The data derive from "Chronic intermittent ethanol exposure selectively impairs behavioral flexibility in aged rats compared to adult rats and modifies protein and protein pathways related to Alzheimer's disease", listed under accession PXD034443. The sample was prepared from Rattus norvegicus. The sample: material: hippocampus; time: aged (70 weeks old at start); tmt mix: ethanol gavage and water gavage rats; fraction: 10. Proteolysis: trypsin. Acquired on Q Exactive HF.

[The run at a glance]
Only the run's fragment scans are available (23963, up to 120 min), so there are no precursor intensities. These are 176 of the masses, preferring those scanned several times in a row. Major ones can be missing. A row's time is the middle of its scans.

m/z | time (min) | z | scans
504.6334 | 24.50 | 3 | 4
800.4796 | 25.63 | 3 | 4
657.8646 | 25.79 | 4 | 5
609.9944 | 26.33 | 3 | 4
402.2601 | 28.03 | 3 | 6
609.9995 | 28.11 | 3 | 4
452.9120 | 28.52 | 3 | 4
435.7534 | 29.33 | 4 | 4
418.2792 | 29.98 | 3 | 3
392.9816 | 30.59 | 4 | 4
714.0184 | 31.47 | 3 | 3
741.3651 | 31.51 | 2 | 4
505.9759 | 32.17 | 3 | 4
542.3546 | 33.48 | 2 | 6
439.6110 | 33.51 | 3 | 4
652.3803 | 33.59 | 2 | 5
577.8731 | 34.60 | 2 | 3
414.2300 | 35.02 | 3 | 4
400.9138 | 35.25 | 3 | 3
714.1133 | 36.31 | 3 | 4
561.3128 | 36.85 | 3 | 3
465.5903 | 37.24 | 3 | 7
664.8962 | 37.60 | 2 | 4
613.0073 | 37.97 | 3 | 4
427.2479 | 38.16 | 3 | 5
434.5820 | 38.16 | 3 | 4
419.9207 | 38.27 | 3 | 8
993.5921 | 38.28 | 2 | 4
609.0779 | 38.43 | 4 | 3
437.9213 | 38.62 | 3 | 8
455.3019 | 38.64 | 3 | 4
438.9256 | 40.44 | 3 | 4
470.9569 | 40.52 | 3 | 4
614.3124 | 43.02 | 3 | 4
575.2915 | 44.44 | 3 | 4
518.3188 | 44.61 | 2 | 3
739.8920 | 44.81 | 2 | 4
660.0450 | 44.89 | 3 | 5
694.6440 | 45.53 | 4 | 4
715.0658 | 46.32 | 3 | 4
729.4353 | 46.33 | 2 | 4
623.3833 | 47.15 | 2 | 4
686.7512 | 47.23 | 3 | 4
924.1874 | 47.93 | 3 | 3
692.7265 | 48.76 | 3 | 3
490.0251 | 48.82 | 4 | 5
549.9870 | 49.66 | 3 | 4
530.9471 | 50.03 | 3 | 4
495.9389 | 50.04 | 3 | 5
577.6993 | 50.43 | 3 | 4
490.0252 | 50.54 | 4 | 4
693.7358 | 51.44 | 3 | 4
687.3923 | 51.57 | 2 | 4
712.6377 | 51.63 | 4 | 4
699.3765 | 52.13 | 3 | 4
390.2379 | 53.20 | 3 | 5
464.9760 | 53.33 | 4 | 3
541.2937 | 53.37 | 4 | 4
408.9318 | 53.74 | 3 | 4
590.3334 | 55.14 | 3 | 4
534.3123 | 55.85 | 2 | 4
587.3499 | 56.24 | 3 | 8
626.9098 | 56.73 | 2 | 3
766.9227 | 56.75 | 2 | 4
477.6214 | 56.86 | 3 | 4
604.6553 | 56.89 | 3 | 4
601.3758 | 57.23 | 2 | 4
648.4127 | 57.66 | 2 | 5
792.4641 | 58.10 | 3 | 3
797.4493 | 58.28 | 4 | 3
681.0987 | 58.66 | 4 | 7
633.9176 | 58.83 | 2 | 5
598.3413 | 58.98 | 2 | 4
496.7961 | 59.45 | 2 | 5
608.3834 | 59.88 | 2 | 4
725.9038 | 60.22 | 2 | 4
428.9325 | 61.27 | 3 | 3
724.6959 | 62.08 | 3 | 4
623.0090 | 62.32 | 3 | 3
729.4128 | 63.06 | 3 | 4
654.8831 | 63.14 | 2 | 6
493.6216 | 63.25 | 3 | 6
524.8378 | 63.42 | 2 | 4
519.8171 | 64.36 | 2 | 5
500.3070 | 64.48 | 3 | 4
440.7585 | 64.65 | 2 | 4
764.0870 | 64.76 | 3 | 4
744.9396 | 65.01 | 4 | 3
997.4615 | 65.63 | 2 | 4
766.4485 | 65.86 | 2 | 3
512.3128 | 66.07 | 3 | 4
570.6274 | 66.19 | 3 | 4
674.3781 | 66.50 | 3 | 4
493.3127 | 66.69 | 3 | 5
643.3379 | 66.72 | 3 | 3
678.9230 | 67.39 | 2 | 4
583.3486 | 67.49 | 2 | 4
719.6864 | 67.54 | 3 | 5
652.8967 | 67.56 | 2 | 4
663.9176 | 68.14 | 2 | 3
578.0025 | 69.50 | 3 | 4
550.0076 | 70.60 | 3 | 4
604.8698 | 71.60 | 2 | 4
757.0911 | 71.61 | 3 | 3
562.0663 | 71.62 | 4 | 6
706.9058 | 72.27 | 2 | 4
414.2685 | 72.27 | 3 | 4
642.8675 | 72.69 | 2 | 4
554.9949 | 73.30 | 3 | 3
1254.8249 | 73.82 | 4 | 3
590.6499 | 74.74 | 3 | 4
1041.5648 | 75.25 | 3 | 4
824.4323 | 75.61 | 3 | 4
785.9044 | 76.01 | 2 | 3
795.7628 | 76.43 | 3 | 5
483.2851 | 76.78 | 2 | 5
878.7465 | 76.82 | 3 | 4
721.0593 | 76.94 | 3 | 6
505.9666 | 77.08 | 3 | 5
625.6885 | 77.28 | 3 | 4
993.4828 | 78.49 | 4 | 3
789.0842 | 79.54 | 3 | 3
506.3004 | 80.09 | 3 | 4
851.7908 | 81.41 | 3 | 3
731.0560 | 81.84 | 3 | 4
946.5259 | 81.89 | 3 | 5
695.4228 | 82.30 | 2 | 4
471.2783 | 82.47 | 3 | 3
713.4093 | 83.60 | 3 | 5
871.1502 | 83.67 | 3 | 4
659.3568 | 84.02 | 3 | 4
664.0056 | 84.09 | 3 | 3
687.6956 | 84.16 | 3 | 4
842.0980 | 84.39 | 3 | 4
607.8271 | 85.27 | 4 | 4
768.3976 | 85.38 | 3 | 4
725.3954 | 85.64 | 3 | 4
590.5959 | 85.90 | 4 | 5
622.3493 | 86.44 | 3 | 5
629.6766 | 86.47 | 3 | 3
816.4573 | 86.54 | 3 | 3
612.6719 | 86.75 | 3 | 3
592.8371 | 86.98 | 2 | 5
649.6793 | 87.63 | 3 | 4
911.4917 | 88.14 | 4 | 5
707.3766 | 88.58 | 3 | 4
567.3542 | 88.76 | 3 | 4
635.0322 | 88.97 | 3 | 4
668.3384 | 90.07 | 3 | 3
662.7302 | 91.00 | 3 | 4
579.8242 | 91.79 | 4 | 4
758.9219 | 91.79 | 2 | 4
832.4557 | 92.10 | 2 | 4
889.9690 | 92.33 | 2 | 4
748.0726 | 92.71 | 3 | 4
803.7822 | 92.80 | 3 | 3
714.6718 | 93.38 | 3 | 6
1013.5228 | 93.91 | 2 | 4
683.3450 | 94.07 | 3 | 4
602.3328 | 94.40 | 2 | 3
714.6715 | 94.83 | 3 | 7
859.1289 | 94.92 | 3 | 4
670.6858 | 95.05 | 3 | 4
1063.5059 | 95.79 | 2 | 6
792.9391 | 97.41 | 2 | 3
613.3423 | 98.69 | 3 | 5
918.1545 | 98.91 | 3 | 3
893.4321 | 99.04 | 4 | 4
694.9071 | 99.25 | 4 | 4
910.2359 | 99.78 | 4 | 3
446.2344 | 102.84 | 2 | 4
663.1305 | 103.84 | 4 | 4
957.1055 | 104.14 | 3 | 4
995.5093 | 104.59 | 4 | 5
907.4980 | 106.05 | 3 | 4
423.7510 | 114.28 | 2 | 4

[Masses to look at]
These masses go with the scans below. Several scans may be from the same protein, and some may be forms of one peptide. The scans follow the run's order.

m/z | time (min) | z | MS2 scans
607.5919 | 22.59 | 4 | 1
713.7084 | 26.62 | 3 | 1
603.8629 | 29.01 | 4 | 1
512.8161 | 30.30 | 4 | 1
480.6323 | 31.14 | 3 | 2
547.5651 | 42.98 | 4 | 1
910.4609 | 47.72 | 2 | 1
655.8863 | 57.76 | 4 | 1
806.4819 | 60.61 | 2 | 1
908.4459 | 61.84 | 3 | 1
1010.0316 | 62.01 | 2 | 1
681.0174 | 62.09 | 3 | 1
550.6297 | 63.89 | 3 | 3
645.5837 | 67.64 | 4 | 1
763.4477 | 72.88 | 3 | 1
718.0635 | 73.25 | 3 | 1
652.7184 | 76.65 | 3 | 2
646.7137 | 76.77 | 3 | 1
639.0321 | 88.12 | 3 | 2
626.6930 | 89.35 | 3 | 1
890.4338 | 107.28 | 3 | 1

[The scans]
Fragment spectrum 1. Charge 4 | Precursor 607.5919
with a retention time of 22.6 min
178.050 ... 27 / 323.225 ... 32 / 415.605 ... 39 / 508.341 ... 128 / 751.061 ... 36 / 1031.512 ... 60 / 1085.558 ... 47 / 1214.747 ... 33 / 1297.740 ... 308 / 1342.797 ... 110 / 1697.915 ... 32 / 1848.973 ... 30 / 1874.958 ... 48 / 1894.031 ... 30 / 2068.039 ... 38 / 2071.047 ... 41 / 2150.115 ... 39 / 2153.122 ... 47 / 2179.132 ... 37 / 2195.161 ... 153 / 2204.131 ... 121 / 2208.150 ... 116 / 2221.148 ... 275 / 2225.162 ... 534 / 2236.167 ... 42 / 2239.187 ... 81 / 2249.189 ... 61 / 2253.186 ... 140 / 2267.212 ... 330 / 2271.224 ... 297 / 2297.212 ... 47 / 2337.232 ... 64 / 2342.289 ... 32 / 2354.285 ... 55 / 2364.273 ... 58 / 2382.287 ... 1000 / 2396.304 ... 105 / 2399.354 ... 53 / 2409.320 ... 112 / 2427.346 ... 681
Ion assignments: -
Potential peptides: unknown

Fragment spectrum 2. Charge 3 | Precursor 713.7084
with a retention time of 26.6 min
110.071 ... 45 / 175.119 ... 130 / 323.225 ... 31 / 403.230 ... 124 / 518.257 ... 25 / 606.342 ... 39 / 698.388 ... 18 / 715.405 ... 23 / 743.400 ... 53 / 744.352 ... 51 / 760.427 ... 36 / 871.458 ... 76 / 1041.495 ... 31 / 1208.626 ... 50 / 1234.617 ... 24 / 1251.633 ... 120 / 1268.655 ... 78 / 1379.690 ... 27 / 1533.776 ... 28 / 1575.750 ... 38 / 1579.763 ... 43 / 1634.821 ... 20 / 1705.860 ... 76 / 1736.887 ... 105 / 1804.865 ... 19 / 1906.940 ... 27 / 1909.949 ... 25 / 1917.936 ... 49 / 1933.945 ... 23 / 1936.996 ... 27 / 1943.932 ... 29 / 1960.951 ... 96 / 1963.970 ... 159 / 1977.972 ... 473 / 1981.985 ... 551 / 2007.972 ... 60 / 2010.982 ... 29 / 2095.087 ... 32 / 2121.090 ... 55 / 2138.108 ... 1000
Ion assignments: y1 +R = 175.12; y3 +VE = 403.23; y4 +D = 518.26; y6 +PE = 744.35; y11 = 1268.66; y13 +HQ = 1533.78; y14 +T = 1634.82; y15 +A = 1705.86; b3 +(+304.21)-EAT = 606.34; b4 +H = 743.40; b5 +Q = 871.46; b10²⁺ = 698.39; b13 +PED = 1736.89; y9-NH3 = 1041.50; y11-NH3 = 1251.63; y12-NH3 = 1379.69; a4 = 715.41; immonium H = 110.07
Potential peptides:
1. (+304.21)-EATHQPLGTRPEDVER - 0.99

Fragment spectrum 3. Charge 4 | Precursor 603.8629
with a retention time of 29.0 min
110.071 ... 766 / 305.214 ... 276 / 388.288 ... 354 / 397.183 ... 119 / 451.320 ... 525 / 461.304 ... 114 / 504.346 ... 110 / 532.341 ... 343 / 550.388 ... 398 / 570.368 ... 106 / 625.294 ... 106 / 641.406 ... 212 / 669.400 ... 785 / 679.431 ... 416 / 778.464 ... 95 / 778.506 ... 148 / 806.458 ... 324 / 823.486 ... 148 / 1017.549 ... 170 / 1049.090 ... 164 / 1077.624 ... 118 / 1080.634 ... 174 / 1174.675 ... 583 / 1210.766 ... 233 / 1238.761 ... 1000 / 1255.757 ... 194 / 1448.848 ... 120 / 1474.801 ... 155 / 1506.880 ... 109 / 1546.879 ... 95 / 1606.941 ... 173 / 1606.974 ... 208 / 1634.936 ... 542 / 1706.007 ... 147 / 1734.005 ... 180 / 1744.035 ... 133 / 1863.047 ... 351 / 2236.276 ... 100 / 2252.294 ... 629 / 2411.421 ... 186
Ion assignments: y1 +K(+304.21) = 451.32; y2 +V = 550.39; y3 +E = 679.43; y4 +V = 778.51; y8 = 1077.62; y9 +P = 1174.68; y10 +K(+304.21) = 1606.97; y11 +H = 1744.04; b2 +(+304.21)-NI = 532.34; b3 +H = 669.40; b4 +H = 806.46; b5 +K(+304.21) = 1238.76; b9 = 1506.88; b10 +Q = 1634.94; b11 +V = 1734.01; b12 +E = 1863.05; a2 = 504.35; a3 = 641.41; a4 = 778.46; a5 = 1210.77; a10 = 1606.94; a11 = 1706.01; PGGGQ internal = 397.18; HK(+304.21) internal = 570.37; immonium H = 110.07; cleaved tag = 305.21
Potential peptides:
1. (+304.21)-NIHHK(+304.21)PGGGQVEVK(+304.21) - 0.99

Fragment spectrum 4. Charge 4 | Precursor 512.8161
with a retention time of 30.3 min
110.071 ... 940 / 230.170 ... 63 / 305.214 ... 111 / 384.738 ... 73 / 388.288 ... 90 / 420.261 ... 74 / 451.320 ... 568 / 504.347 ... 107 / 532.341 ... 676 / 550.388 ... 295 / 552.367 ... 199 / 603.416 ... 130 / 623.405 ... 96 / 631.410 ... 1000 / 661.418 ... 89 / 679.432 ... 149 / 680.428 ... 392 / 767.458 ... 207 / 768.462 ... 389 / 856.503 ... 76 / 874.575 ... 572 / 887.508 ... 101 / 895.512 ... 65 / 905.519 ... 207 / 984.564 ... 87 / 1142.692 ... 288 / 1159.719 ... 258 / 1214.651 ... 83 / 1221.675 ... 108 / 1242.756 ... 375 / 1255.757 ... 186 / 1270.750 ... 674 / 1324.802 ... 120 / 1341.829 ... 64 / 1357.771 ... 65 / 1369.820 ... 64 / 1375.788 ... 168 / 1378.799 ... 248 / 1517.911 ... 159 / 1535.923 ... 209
Against scan 3, the neutral mass is about 364.19 Da lighter. The peaks in common include that scan's y1, y2 and y3. Moved by the same mass: scan 3's b5 to 874.58 (b2 here), b9 to 1142.69 (b6 here), b10 to 1270.75 (b7 here), b11 to 1369.82 (b8 here).
Ion assignments: y1 +K(+304.21) = 451.32; y2 +V = 550.39; y3 +E = 679.43; b2 +(+304.21)-HK(+304.21) = 874.58; b6 = 1142.69; b7 +Q = 1270.75; b8 +V = 1369.82; y3-H2O = 661.42; a7 = 1242.76; a8 = 1341.83; immonium H = 110.07; cleaved tag = 305.21
Potential peptides:
1. (+304.21)-HK(+304.21)PGGGQVEVK(+304.21) - 0.99

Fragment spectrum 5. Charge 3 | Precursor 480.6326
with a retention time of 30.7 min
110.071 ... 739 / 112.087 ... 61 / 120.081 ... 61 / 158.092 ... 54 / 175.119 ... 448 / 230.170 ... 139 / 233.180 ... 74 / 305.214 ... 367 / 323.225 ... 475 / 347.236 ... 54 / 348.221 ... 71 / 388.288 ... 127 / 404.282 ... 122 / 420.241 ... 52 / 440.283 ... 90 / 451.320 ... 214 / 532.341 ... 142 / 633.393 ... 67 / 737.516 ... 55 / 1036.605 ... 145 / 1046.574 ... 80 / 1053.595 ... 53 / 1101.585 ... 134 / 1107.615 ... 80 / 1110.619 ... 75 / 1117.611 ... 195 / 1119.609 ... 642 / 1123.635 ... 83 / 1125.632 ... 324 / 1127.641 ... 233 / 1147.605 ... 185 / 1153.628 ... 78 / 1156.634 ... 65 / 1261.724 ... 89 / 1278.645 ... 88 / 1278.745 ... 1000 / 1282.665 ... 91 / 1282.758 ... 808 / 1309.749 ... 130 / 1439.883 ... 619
Ion assignments: y1 +R = 175.12; y7 = 1036.61; b1 +(+304.21)-V = 404.28; b3 +AG = 532.34; b7²⁺ = 633.39; y1-NH3 = 158.09; precursor = 1439.88; immonium R-NH3 = 112.09; cleaved tag = 305.21
Potential peptides:
1. (+304.21)-VAGVSK(+304.21)DR - 0.90

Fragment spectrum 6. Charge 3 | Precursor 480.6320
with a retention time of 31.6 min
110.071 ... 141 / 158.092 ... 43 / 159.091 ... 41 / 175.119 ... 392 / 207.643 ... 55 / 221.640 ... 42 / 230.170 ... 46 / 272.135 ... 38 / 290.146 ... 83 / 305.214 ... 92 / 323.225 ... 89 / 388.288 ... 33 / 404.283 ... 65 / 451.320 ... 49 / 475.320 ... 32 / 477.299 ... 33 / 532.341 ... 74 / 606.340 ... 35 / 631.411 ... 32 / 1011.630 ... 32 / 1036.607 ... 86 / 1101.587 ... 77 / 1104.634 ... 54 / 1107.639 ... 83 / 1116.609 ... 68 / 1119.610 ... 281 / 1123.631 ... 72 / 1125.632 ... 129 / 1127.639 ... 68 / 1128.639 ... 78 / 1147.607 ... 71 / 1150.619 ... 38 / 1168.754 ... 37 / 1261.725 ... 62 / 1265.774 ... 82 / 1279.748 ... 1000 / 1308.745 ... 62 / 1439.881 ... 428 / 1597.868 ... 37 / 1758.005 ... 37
The same precursor as scan 5. Shared peaks include scan 5's b1, b3, y1 and y7.
Ion assignments: y1 +R = 175.12; y2 +D = 290.15; y7 = 1036.61; b1 +(+304.21)-V = 404.28; b2 +A = 475.32; b3 +G = 532.34; b4 +V = 631.41; b7 +SK(+304.21)D = 1265.77; y1-NH3 = 158.09; y2-H2O = 272.14; precursor = 1439.88; cleaved tag = 305.21
Potential peptides:
1. (+304.21)-VAGVSK(+304.21)DR - 0.99

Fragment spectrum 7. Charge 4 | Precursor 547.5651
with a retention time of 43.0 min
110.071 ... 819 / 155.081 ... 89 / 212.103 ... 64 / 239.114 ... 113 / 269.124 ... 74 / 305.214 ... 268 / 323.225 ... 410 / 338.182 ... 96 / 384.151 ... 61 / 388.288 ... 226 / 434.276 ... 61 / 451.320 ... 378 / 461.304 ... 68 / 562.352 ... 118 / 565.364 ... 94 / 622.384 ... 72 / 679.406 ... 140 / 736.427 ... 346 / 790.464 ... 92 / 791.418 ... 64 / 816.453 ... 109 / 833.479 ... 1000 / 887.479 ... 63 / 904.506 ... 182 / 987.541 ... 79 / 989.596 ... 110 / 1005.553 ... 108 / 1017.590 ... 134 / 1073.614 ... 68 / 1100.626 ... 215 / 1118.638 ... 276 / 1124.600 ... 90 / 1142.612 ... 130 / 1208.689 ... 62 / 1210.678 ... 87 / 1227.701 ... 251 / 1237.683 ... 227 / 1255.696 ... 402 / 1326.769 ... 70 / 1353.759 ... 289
Ion assignments: y1 +K(+304.21) = 451.32; y2 +N = 565.36; y3 +G = 622.38; y4 +G = 679.41; y5 +G = 736.43; y6 +P = 833.48; b3 +(+304.21)-IGS = 562.35; b5 +LD = 790.46; b6 +N = 904.51; b7 +I = 1017.59; b8 +T = 1118.64; b9 +H = 1255.70; y6-NH3 = 816.45; b6-NH3 = 887.48; b8-H2O = 1100.63; b9-H2O = 1237.68; a7 = 989.60; a9 = 1227.70; PG internal = 155.08; PGG internal = 212.10; TH internal = 239.11; PGGG internal = 269.12; THV internal = 338.18; immonium H = 110.07; cleaved tag = 305.21
Potential peptides:
1. (+304.21)-IGSLDNITHVPGGGNK(+304.21) - 0.99

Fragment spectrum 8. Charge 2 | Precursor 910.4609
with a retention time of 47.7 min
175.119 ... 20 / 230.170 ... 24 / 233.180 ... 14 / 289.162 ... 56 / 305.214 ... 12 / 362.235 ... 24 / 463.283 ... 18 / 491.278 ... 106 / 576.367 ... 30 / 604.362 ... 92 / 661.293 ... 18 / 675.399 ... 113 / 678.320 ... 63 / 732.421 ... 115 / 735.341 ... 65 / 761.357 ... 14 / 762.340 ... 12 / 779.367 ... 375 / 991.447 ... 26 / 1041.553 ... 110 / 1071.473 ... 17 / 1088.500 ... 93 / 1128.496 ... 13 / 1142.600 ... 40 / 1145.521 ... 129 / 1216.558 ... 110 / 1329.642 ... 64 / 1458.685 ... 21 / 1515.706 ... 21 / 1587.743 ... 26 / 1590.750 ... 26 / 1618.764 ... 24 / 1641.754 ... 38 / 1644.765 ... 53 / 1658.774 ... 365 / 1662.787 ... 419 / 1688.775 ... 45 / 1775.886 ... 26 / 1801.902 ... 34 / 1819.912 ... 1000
Ion assignments: y1 +R = 175.12; y3 +GG = 289.16; y6 +PYE = 678.32; y7 +T = 779.37; y9 +PD = 991.45; y10 +P = 1088.50; y11 +G = 1145.52; y12 +A = 1216.56; y13 +I = 1329.64; y14 +E = 1458.69; b1 +(+304.21)-G = 362.24; b2 +E = 491.28; b3 +I = 604.36; b4 +A = 675.40; b5 +G = 732.42; b8 +PPD = 1041.55; b9 +T = 1142.60; y6-NH3 = 661.29; y7-H2O = 761.36; y7-NH3 = 762.34; y10-NH3 = 1071.47; y11-NH3 = 1128.50; a2 = 463.28; a3 = 576.37; precursor = 1819.91; cleaved tag = 305.21
Potential peptides:
1. (+304.21)-GEIAGPPDTPYEGGR - 0.99

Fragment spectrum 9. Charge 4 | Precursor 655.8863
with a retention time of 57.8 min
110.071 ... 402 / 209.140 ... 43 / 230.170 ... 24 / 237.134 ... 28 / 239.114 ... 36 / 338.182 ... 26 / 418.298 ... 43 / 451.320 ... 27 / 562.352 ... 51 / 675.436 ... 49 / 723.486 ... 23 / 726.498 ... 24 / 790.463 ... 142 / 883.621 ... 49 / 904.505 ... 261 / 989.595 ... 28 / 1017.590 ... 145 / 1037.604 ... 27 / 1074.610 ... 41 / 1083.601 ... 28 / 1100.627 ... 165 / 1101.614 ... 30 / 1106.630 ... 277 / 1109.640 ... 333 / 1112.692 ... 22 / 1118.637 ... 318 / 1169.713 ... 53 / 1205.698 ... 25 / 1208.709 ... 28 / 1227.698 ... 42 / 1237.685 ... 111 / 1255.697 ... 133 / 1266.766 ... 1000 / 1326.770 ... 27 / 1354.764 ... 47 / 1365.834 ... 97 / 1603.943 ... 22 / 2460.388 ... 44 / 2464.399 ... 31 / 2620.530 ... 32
Compared with scan 7, this peptide measures about 433.28 Da heavier. The peaks in common include that scan's b3, b5, b6, b7, b8, b9 and y1. Moved by the same mass: that scan's y4 to 1112.69 (y5 here), y5 to 1169.71 (y6 here), y6 to 1266.77 (y7 here).
Ion assignments: y1 +K(+304.21) = 451.32; y2 +K(+304.21) = 883.62; y5 +GGN(+0.98) = 1112.69; y6 +G = 1169.71; y7 +P = 1266.77; y8 +V = 1365.83; y10 +TH = 1603.94; b1 +(+304.21)-I = 418.30; b3 +GS = 562.35; b4 +L = 675.44; b5 +D = 790.46; b6 +N = 904.51; b7 +I = 1017.59; b8 +T = 1118.64; b9 +H = 1255.70; b10 +V = 1354.76; b8-H2O = 1100.63; b8-NH3 = 1101.61; b9-H2O = 1237.69; a7 = 989.60; a9 = 1227.70; a10 = 1326.77; precursor = 2620.53; HV-CO internal = 209.14; HV internal = 237.13; TH internal = 239.11; THV internal = 338.18; immonium H = 110.07
Potential peptides:
1. (+304.21)-IGSLDNITHVPGGGN(+0.98)K(+304.21)K(+304.21) - 0.95

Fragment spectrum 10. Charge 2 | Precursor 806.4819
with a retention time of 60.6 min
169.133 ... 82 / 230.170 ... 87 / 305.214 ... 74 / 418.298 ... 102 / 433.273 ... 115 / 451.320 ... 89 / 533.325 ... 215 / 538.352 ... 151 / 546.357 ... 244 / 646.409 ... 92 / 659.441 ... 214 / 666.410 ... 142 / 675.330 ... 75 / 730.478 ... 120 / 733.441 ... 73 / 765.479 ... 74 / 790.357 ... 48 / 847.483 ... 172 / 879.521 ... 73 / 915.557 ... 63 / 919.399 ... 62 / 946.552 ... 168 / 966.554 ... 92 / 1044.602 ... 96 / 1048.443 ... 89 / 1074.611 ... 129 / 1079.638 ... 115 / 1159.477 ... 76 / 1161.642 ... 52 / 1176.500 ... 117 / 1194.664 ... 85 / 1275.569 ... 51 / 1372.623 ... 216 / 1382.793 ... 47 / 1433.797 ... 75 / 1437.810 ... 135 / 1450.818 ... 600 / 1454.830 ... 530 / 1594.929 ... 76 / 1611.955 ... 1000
Ion assignments: y1 +K(+304.21) = 451.32; y2 +S = 538.35; y3 +Q = 666.41; y4 +V = 765.48; y5 +N = 879.52; y6 +S = 966.55; y7 +L = 1079.64; y8 +D = 1194.66; b1 +(+304.21)-L = 418.30; b2 +D = 533.33; b3 +L = 646.41; b4 +S = 733.44; b5 +N = 847.48; b6 +V = 946.55; b7 +Q = 1074.61; b8 +S = 1161.64; precursor = 1611.96; cleaved tag = 305.21
Potential peptides:
1. (+304.21)-LDLSNVQSK(+304.21) - 0.99

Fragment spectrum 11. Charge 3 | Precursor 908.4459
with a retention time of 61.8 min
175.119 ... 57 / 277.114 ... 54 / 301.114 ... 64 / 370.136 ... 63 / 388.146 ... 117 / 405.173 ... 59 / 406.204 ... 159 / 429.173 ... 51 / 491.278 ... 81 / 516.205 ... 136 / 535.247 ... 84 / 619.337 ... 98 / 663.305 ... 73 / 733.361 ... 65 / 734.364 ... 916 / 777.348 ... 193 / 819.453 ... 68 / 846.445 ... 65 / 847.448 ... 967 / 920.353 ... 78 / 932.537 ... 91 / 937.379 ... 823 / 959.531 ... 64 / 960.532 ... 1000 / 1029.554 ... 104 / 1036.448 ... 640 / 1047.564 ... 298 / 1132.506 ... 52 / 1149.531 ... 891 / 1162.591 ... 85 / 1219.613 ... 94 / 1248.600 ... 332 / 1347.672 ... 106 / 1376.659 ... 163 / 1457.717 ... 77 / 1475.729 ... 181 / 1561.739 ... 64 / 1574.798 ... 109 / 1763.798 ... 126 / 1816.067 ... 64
Ion assignments: y1 +R = 175.12; y4 +GSS = 406.20; y5 +E = 535.25; y6 +Q = 663.31; y7 +N = 777.35; y8 +C(+57.02) = 937.38; y9 +V = 1036.45; y10 +L = 1149.53; y11 +V = 1248.60; y12 +Q = 1376.66; y14 +GQ = 1561.74; y16 +SN(+0.98) = 1763.80; b2 +(+304.21)-GE = 491.28; b3 +Q = 619.34; b4 +D = 734.36; b5 +L = 847.45; b6 +I = 960.53; b7 +S = 1047.56; b8 +N(+0.98) = 1162.59; b9 +G = 1219.61; b10 +Q = 1347.67; b11 +Q = 1475.73; b12 +V = 1574.80; y8-NH3 = 920.35; y10-NH3 = 1132.51; b7-H2O = 1029.55; b11-H2O = 1457.72; a5 = 819.45; a6 = 932.54; N(+0.98)GQ internal = 301.11; SN(+0.98)GQ internal = 388.15; N(+0.98)GQQ internal = 429.17
Potential peptides:
1. (+304.21)-GEQDLISN(+0.98)GQQVLVC(+57.02)NQEGSSR - 0.99

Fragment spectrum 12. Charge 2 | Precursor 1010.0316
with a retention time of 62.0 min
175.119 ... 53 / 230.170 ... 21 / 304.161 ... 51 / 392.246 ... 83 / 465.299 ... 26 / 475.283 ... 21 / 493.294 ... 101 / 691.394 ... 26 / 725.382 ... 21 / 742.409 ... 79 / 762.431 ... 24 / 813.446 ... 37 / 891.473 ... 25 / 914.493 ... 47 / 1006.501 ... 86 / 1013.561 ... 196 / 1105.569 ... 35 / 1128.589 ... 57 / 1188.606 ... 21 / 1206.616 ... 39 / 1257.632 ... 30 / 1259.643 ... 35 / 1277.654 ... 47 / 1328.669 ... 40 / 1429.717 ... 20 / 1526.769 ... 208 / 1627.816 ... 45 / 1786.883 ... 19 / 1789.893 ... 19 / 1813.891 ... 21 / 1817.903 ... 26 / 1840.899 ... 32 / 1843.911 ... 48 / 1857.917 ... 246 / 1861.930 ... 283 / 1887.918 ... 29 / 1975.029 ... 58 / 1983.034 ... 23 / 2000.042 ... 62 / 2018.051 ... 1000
Ion assignments: y1 +R = 175.12; y2 +E = 304.16; y6 = 742.41; y7 +A = 813.45; y8 +T = 914.49; y9 +V = 1013.56; y10 +D = 1128.59; y11 +E = 1257.63; y12 +A = 1328.67; y13 +T = 1429.72; y14 +P = 1526.77; y15 +T = 1627.82; b1 +(+304.21)-S = 392.25; b2 +T = 493.29; b4 +PT = 691.39; b5 +A = 762.43; b6 +E = 891.47; b7 +D = 1006.50; b8 +V = 1105.57; b9 +T = 1206.62; b10 +A = 1277.65; y6-NH3 = 725.38; b2-H2O = 475.28; b9-H2O = 1188.61; b10-H2O = 1259.64; a2 = 465.30
Potential peptides:
1. (+304.21)-STPTAEDVTAPLVEER - 0.99

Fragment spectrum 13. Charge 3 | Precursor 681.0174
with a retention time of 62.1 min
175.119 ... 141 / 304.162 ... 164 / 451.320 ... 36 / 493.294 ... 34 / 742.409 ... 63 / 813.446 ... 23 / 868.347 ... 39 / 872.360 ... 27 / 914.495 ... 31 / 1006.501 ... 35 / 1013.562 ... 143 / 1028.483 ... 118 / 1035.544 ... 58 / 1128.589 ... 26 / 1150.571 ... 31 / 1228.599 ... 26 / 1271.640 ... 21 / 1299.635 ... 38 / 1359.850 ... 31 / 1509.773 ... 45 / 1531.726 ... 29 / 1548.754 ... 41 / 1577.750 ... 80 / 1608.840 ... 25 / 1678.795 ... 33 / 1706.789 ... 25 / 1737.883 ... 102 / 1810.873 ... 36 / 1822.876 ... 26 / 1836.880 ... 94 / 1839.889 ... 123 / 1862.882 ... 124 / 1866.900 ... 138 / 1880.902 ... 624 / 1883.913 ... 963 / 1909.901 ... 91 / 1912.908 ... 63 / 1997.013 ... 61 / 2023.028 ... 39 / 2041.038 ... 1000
Compared with scan 12, this peptide measures about 21.98 Da heavier. The peaks in common include scan 12's b2, y1, y2, y6, y7, y8 and y9. Shifted by that mass: scan 12's b7 to 1028.48, b9 to 1228.60, b10 to 1299.64, y10 to 1150.57, y14 to 1548.75.
Ion assignments: y1 +R = 175.12; y2 +E = 304.16; y6 = 742.41; y7 +A = 813.45; y8 +T = 914.50; y9 +V = 1013.56; y10 +D(+21.98) = 1150.57; y14 = 1548.75; b2 +(+304.21)-ST = 493.29; b7 = 1028.48; b9 +VT = 1228.60; b10 +A = 1299.64; b12 +PL = 1509.77; b13 +V = 1608.84; b14 +E = 1737.88; y14-NH3 = 1531.73; a10 = 1271.64; precursor = 2041.04
Potential peptides:
1. (+304.21)-STPTAEDVTAPLVEER plus a sodium ion in place of a proton (+21.982 Da), site not determined - 0.90

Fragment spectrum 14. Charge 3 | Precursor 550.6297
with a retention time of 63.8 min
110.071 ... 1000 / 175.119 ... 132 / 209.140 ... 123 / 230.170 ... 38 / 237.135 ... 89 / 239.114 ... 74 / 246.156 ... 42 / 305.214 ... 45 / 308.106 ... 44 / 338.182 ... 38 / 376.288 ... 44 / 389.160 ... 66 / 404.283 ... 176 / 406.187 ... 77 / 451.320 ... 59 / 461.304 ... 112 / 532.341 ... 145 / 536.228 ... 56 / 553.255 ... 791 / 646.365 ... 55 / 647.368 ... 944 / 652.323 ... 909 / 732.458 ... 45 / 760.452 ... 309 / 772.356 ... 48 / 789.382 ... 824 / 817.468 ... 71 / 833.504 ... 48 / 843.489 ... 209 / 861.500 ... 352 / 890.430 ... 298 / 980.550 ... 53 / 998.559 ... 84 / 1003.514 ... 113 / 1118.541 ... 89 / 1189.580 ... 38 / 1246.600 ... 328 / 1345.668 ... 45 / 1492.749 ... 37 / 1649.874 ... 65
Ion assignments: y1 +R = 175.12; y2 +A = 246.16; y3 +C(+57.02) = 406.19; y4 +F = 553.26; y5 +V = 652.32; y6 +H = 789.38; y7 +T = 890.43; y8 +L = 1003.51; y9 +D = 1118.54; y10 +A = 1189.58; y11 +G = 1246.60; b1 +(+304.21)-V = 404.28; b2 +G = 461.30; b3 +A = 532.34; b4 +D = 647.37; b5 +L = 760.45; b6 +T = 861.50; b7 +H = 998.56; y3-NH3 = 389.16; y4-NH3 = 536.23; y6-NH3 = 772.36; b6-H2O = 843.49; b7-H2O = 980.55; a1 = 376.29; a5 = 732.46; a6 = 833.50; precursor = 1649.87; HV-CO internal = 209.14; HV internal = 237.14; TH internal = 239.11; FC(+57.02) internal = 308.11; THV internal = 338.18; immonium H = 110.07; cleaved tag = 305.21
Potential peptides:
1. (+304.21)-VGADLTHVFC(+57.02)AR - 0.99

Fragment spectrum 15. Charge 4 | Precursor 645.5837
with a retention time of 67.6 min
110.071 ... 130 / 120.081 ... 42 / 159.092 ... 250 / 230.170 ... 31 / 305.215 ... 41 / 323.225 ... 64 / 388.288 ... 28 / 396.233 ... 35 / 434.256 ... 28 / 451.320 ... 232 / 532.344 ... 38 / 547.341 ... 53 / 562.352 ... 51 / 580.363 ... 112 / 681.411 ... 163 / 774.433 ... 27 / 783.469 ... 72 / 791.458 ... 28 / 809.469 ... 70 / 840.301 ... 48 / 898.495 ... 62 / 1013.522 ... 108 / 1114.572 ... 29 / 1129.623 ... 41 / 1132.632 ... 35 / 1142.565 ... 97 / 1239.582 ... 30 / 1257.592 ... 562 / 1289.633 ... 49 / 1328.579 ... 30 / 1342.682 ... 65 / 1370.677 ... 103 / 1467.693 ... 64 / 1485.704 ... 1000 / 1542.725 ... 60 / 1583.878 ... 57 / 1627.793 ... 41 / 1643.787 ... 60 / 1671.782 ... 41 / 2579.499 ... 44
Ion assignments: y1 +K(+304.21) = 451.32; y2 +E = 580.36; y3 +T = 681.41; y4 +Q = 809.47; b1 +(+304.21)-E = 434.26; b2 +L = 547.34; b4 +VH = 783.47; b5 +D = 898.50; b6 +D = 1013.52; b7 +E = 1142.57; b8 +D = 1257.59; b9 +I = 1370.68; b10 +D = 1485.70; b11 +W = 1671.78; y2-H2O = 562.35; y4-H2O = 791.46; y4-H2O²⁺ = 396.23; b8-H2O = 1239.58; b10-H2O = 1467.69; a7 = 1114.57; a9 = 1342.68; a11 = 1643.79; immonium H = 110.07; immonium W = 159.09; cleaved tag = 305.22
Potential peptides:
1. (+304.21)-ELVHDDEDIDWVQTEK(+304.21) - 0.99

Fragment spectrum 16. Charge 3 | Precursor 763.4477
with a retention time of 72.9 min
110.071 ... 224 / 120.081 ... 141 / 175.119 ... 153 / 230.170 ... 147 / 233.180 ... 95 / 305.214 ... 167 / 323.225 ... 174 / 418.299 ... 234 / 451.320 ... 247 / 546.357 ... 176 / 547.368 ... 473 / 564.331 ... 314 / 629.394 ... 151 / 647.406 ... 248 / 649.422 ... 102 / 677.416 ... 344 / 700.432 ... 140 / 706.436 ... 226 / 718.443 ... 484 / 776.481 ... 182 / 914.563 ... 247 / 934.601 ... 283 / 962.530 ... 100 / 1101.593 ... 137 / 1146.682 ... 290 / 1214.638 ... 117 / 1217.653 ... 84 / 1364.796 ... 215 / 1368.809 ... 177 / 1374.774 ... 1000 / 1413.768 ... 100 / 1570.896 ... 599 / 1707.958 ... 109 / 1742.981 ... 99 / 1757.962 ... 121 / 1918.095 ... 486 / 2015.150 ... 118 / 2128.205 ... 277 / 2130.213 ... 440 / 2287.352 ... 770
Ion assignments: y1 +R = 175.12; y5 = 934.60; y7 +PD = 1146.68; y9 +PM = 1374.77; y11 +PV = 1570.90; y13 +TA = 1742.98; b1 +(+304.21)-L = 418.30; b2 +Q = 546.36; b3 +T = 647.41; b4 +A = 718.44; b6 +PV = 914.56; b13 = 2015.15; b3-H2O = 629.39; b4-H2O = 700.43; cleaved tag = 305.21
Potential peptides:
1. (+304.21)-LQTAPVPMPDLK(+304.21)N(+0.98)VR - 0.85

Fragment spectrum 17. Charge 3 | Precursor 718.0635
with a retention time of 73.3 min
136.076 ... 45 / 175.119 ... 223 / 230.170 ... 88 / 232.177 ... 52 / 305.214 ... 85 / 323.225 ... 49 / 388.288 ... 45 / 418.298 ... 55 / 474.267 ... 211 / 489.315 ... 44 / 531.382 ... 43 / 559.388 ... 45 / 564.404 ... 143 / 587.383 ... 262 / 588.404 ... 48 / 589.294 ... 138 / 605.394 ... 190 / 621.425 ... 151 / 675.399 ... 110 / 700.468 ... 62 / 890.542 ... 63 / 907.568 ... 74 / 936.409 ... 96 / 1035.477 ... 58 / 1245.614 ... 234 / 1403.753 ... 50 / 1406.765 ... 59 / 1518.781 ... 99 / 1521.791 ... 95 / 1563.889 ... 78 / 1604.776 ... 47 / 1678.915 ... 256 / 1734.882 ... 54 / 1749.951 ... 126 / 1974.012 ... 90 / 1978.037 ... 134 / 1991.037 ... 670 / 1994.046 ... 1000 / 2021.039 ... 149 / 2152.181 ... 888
Ion assignments: y1 +R = 175.12; y4 +AVE = 474.27; y5 +D = 589.29; y8 +TMD = 936.41; y9 +V = 1035.48; y11 +PL = 1245.61; y15 = 1734.88; b1 +(+304.21)-L = 418.30; b2 +I = 531.38; b3 +G = 588.40; b5 +YR = 907.57; b11 = 1563.89; b12 +D = 1678.92; b13 +A = 1749.95; y14-NH3 = 1604.78; b5-NH3 = 890.54; precursor = 2152.18; immonium Y = 136.08; cleaved tag = 305.21
Potential peptides:
1. (+304.21)-LIGYRPLVTMDDAVER - 0.99

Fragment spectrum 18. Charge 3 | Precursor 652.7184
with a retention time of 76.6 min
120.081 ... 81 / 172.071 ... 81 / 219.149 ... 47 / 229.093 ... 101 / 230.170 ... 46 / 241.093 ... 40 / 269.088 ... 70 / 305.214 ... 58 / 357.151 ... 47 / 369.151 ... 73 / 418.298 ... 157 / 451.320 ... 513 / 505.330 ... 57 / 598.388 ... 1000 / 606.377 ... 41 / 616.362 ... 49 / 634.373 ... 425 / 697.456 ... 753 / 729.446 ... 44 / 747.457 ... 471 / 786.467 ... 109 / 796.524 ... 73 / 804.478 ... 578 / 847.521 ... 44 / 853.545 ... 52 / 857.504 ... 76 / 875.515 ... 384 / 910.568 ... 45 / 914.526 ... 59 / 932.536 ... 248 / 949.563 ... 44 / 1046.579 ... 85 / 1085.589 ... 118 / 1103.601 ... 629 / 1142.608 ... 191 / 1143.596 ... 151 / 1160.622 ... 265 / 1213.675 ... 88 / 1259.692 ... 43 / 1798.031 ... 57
Ion assignments: y1 +K(+304.21) = 451.32; y2 +F = 598.39; y3 +V = 697.46; y4 +V = 796.52; y5 +G = 853.55; y6 +G = 910.57; b1 +(+304.21)-I = 418.30; b2 +S = 505.33; b3 +E = 634.37; b4 +L = 747.46; b5 +G = 804.48; b6 +A = 875.52; b7 +G = 932.54; b8 +N = 1046.58; b9 +G = 1103.60; b10 +G = 1160.62; b11 +V = 1259.69; b3-H2O = 616.36; b4-H2O = 729.45; b5-H2O = 786.47; b6-H2O = 857.50; b7-H2O = 914.53; b9-H2O = 1085.59; b10-H2O = 1142.61; b10-NH3 = 1143.60; a3 = 606.38; a6 = 847.52; GN internal = 172.07; GNG internal = 229.09; immonium F = 120.08; cleaved tag = 305.21
Potential peptides:
1. (+304.21)-ISELGAGNGGVVFK(+304.21) - 0.99

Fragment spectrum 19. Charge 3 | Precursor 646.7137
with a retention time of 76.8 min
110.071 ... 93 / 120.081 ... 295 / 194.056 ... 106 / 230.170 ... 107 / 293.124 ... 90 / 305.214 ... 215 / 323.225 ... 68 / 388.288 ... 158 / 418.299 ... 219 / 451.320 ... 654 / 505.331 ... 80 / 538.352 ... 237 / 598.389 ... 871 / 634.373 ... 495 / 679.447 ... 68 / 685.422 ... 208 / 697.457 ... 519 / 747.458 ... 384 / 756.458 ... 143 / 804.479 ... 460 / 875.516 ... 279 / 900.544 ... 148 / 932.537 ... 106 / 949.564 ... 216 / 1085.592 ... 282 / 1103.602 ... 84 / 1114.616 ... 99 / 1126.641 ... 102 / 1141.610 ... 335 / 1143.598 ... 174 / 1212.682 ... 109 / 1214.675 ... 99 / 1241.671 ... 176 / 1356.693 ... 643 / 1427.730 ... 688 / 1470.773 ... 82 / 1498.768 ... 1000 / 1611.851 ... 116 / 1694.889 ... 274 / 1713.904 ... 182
Ion assignments: -
Potential peptides: none found

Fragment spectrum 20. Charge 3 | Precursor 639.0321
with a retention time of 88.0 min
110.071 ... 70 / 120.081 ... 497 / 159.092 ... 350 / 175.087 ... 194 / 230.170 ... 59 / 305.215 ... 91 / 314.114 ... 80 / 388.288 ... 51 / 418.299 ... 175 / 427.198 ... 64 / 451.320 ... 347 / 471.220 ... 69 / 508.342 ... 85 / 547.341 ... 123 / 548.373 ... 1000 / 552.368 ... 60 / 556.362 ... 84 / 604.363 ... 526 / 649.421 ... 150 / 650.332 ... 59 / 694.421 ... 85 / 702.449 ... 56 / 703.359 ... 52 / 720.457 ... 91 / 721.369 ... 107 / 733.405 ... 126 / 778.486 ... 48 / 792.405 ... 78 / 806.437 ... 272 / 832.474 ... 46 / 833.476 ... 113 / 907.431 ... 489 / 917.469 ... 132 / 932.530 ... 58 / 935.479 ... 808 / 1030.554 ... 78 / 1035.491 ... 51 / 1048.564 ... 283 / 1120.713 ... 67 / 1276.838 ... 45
Ion assignments: y1 +K(+304.21) = 451.32; y2 +P = 548.37; y3 +T = 649.42; y4 +A = 720.46; b1 +(+304.21)-L = 418.30; b2 +E = 547.34; b3 +G = 604.36; b4 +W(+15.99) = 806.44; b5 +E = 935.48; b6 +L = 1048.56; y4-H2O = 702.45; b5-H2O = 917.47; b6-H2O = 1030.55; immonium F = 120.08; immonium W = 159.09; cleaved tag = 305.22
Potential peptides:
1. (+304.21)-LEGW(+15.99)ELFATPK(+304.21) - 0.90

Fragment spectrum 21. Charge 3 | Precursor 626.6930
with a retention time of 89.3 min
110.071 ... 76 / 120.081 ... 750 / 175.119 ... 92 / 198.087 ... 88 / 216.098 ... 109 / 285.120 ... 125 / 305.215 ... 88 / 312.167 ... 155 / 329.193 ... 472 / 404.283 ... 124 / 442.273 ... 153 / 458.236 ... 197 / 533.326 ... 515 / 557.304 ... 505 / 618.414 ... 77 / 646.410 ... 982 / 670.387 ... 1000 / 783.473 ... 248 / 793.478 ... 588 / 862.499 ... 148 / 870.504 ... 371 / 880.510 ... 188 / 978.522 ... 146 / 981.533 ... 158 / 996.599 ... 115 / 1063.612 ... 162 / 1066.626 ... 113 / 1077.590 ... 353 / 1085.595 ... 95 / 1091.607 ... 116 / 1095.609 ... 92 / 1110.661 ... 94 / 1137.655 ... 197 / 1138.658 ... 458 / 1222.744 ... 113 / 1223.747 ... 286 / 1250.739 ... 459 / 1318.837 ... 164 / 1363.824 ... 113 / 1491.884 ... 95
Ion assignments: y1 +R = 175.12; y3 +PG = 329.19; y4 +E = 458.24; y5 +V = 557.30; y6 +L = 670.39; y7 +L = 783.47; y8 +S = 870.50; y10 +SQ = 1085.60; b1 +(+304.21)-V = 404.28; b2 +E = 533.33; b3 +I = 646.41; b4 +F = 793.48; b5 +S = 880.51; b7 +QS = 1095.61; y3-NH3 = 312.17; y9-NH3 = 981.53; b5-H2O = 862.50; b7-H2O = 1077.59; a3 = 618.41; SQ-H2O internal = 198.09; SQ internal = 216.10; immonium F = 120.08; cleaved tag = 305.22
Potential peptides:
1. (+304.21)-VEIFSQSLLVEPGR - 0.99

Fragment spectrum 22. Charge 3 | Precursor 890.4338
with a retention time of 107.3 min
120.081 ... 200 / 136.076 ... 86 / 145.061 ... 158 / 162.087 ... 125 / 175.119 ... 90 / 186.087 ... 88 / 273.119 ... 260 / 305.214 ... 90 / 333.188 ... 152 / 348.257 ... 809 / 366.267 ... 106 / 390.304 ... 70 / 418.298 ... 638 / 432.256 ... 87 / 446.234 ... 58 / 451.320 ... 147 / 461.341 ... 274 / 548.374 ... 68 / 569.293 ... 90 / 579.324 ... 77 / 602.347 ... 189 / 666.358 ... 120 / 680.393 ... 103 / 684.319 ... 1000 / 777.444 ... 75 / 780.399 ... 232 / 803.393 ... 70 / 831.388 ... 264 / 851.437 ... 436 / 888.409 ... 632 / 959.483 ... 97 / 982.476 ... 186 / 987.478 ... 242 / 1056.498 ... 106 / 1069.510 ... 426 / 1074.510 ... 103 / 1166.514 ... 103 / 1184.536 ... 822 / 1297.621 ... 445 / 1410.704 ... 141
Ion assignments: y1 +R = 175.12; y3 +GT = 333.19; y4 +V = 432.26; y5 +F = 579.32; y6 +S = 666.36; y7 +N = 780.40; y8 +A = 851.44; y9 +M = 982.48; y10 +S = 1069.51; y11 +D = 1184.54; y12 +I = 1297.62; y13 +L = 1410.70; b1 +(+304.21)-L = 418.30; b2 +C(+47.98) = 569.29; b3 +D = 684.32; b4 +F = 831.39; b5 +G = 888.41; b6 +V = 987.48; b7 +S = 1074.51; b7-H2O = 1056.50; a1 = 390.30; a4 = 803.39; a6 = 959.48; SG internal = 145.06; GQ internal = 186.09; SGQ internal = 273.12; immonium F = 120.08; cleaved tag = 305.21
Potential peptides:
1. (+304.21)-LC(+47.98)DFGVSGQLIDSMANSFVGTR - 0.90

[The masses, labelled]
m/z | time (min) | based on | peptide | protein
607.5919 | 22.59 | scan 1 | unknown | -
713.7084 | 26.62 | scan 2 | (+304.21)-EATHQPLGTRPEDVER | Mapt
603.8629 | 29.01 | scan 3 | (+304.21)-NIHHK(+304.21)PGGGQVEVK(+304.21) | Mapt
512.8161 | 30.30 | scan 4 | (+304.21)-HK(+304.21)PGGGQVEVK(+304.21) | Mapt
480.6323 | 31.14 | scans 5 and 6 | (+304.21)-VAGVSK(+304.21)DR | Mapt
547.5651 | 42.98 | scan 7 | (+304.21)-IGSLDNITHVPGGGNK(+304.21) | Mapt
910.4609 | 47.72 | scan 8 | (+304.21)-GEIAGPPDTPYEGGR | Ube2k
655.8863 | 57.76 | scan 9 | (+304.21)-IGSLDNITHVPGGGN(+0.98)K(+304.21)K(+304.21) | Mapt
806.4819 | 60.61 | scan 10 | (+304.21)-LDLSNVQSK(+304.21) | Mapt
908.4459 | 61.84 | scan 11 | (+304.21)-GEQDLISN(+0.98)GQQVLVC(+57.02)NQEGSSR | Naxd
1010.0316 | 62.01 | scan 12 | (+304.21)-STPTAEDVTAPLVEER | Mapt
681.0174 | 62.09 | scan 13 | (+304.21)-STPTAEDVTAPLVEER with a sodium ion in place of a proton (+21.982 Da) (unlocalised) | Mapt
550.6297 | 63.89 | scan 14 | (+304.21)-VGADLTHVFC(+57.02)AR | Naxd
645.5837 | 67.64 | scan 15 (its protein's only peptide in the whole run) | (+304.21)-ELVHDDEDIDWVQTEK(+304.21) | Prkcz (rests on one peptide)
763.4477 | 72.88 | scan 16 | (+304.21)-LQTAPVPMPDLK(+304.21)N(+0.98)VR | Mapt
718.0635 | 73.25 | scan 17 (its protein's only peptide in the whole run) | (+304.21)-LIGYRPLVTMDDAVER | Nsdhl (rests on one peptide)
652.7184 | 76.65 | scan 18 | (+304.21)-ISELGAGNGGVVFK(+304.21) | Map2k1
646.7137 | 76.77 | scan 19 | unknown | -
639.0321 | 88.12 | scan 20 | (+304.21)-LEGW(+15.99)ELFATPK(+304.21) | Ndufa11
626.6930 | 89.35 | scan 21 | (+304.21)-VEIFSQSLLVEPGR | Mapt
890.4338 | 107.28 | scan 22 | (+304.21)-LC(+47.98)DFGVSGQLIDSMANSFVGTR | Map2k1 (or a close relative)

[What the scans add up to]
- Scans 2, 3, 4, 5, 6, 7, 9, 10, 12, 13, 16 and 21: 10 peptides of Microtubule-associated protein tau (Mapt, P19332). These scans cover residues 57-72, 118-131, 164-179, 370-377, 554-568, 593-601, 638-651 and 665-681 of its 752 residues.
- Scans 11 and 14: 2 peptides of ATP-dependent (S)-NAD(P)H-hydrate dehydratase (Naxd, D4AAT7). These scans cover residues 95-106 and 243-264 of its 343 residues.
- Scans 18 and 22: 2 peptides of Dual specificity mitogen-activated protein kinase kinase 1 (Map2k1, Q01986). These scans cover residues 71-84 and 206-227 of its 393 residues. 1 of the peptides could also come from a close relative.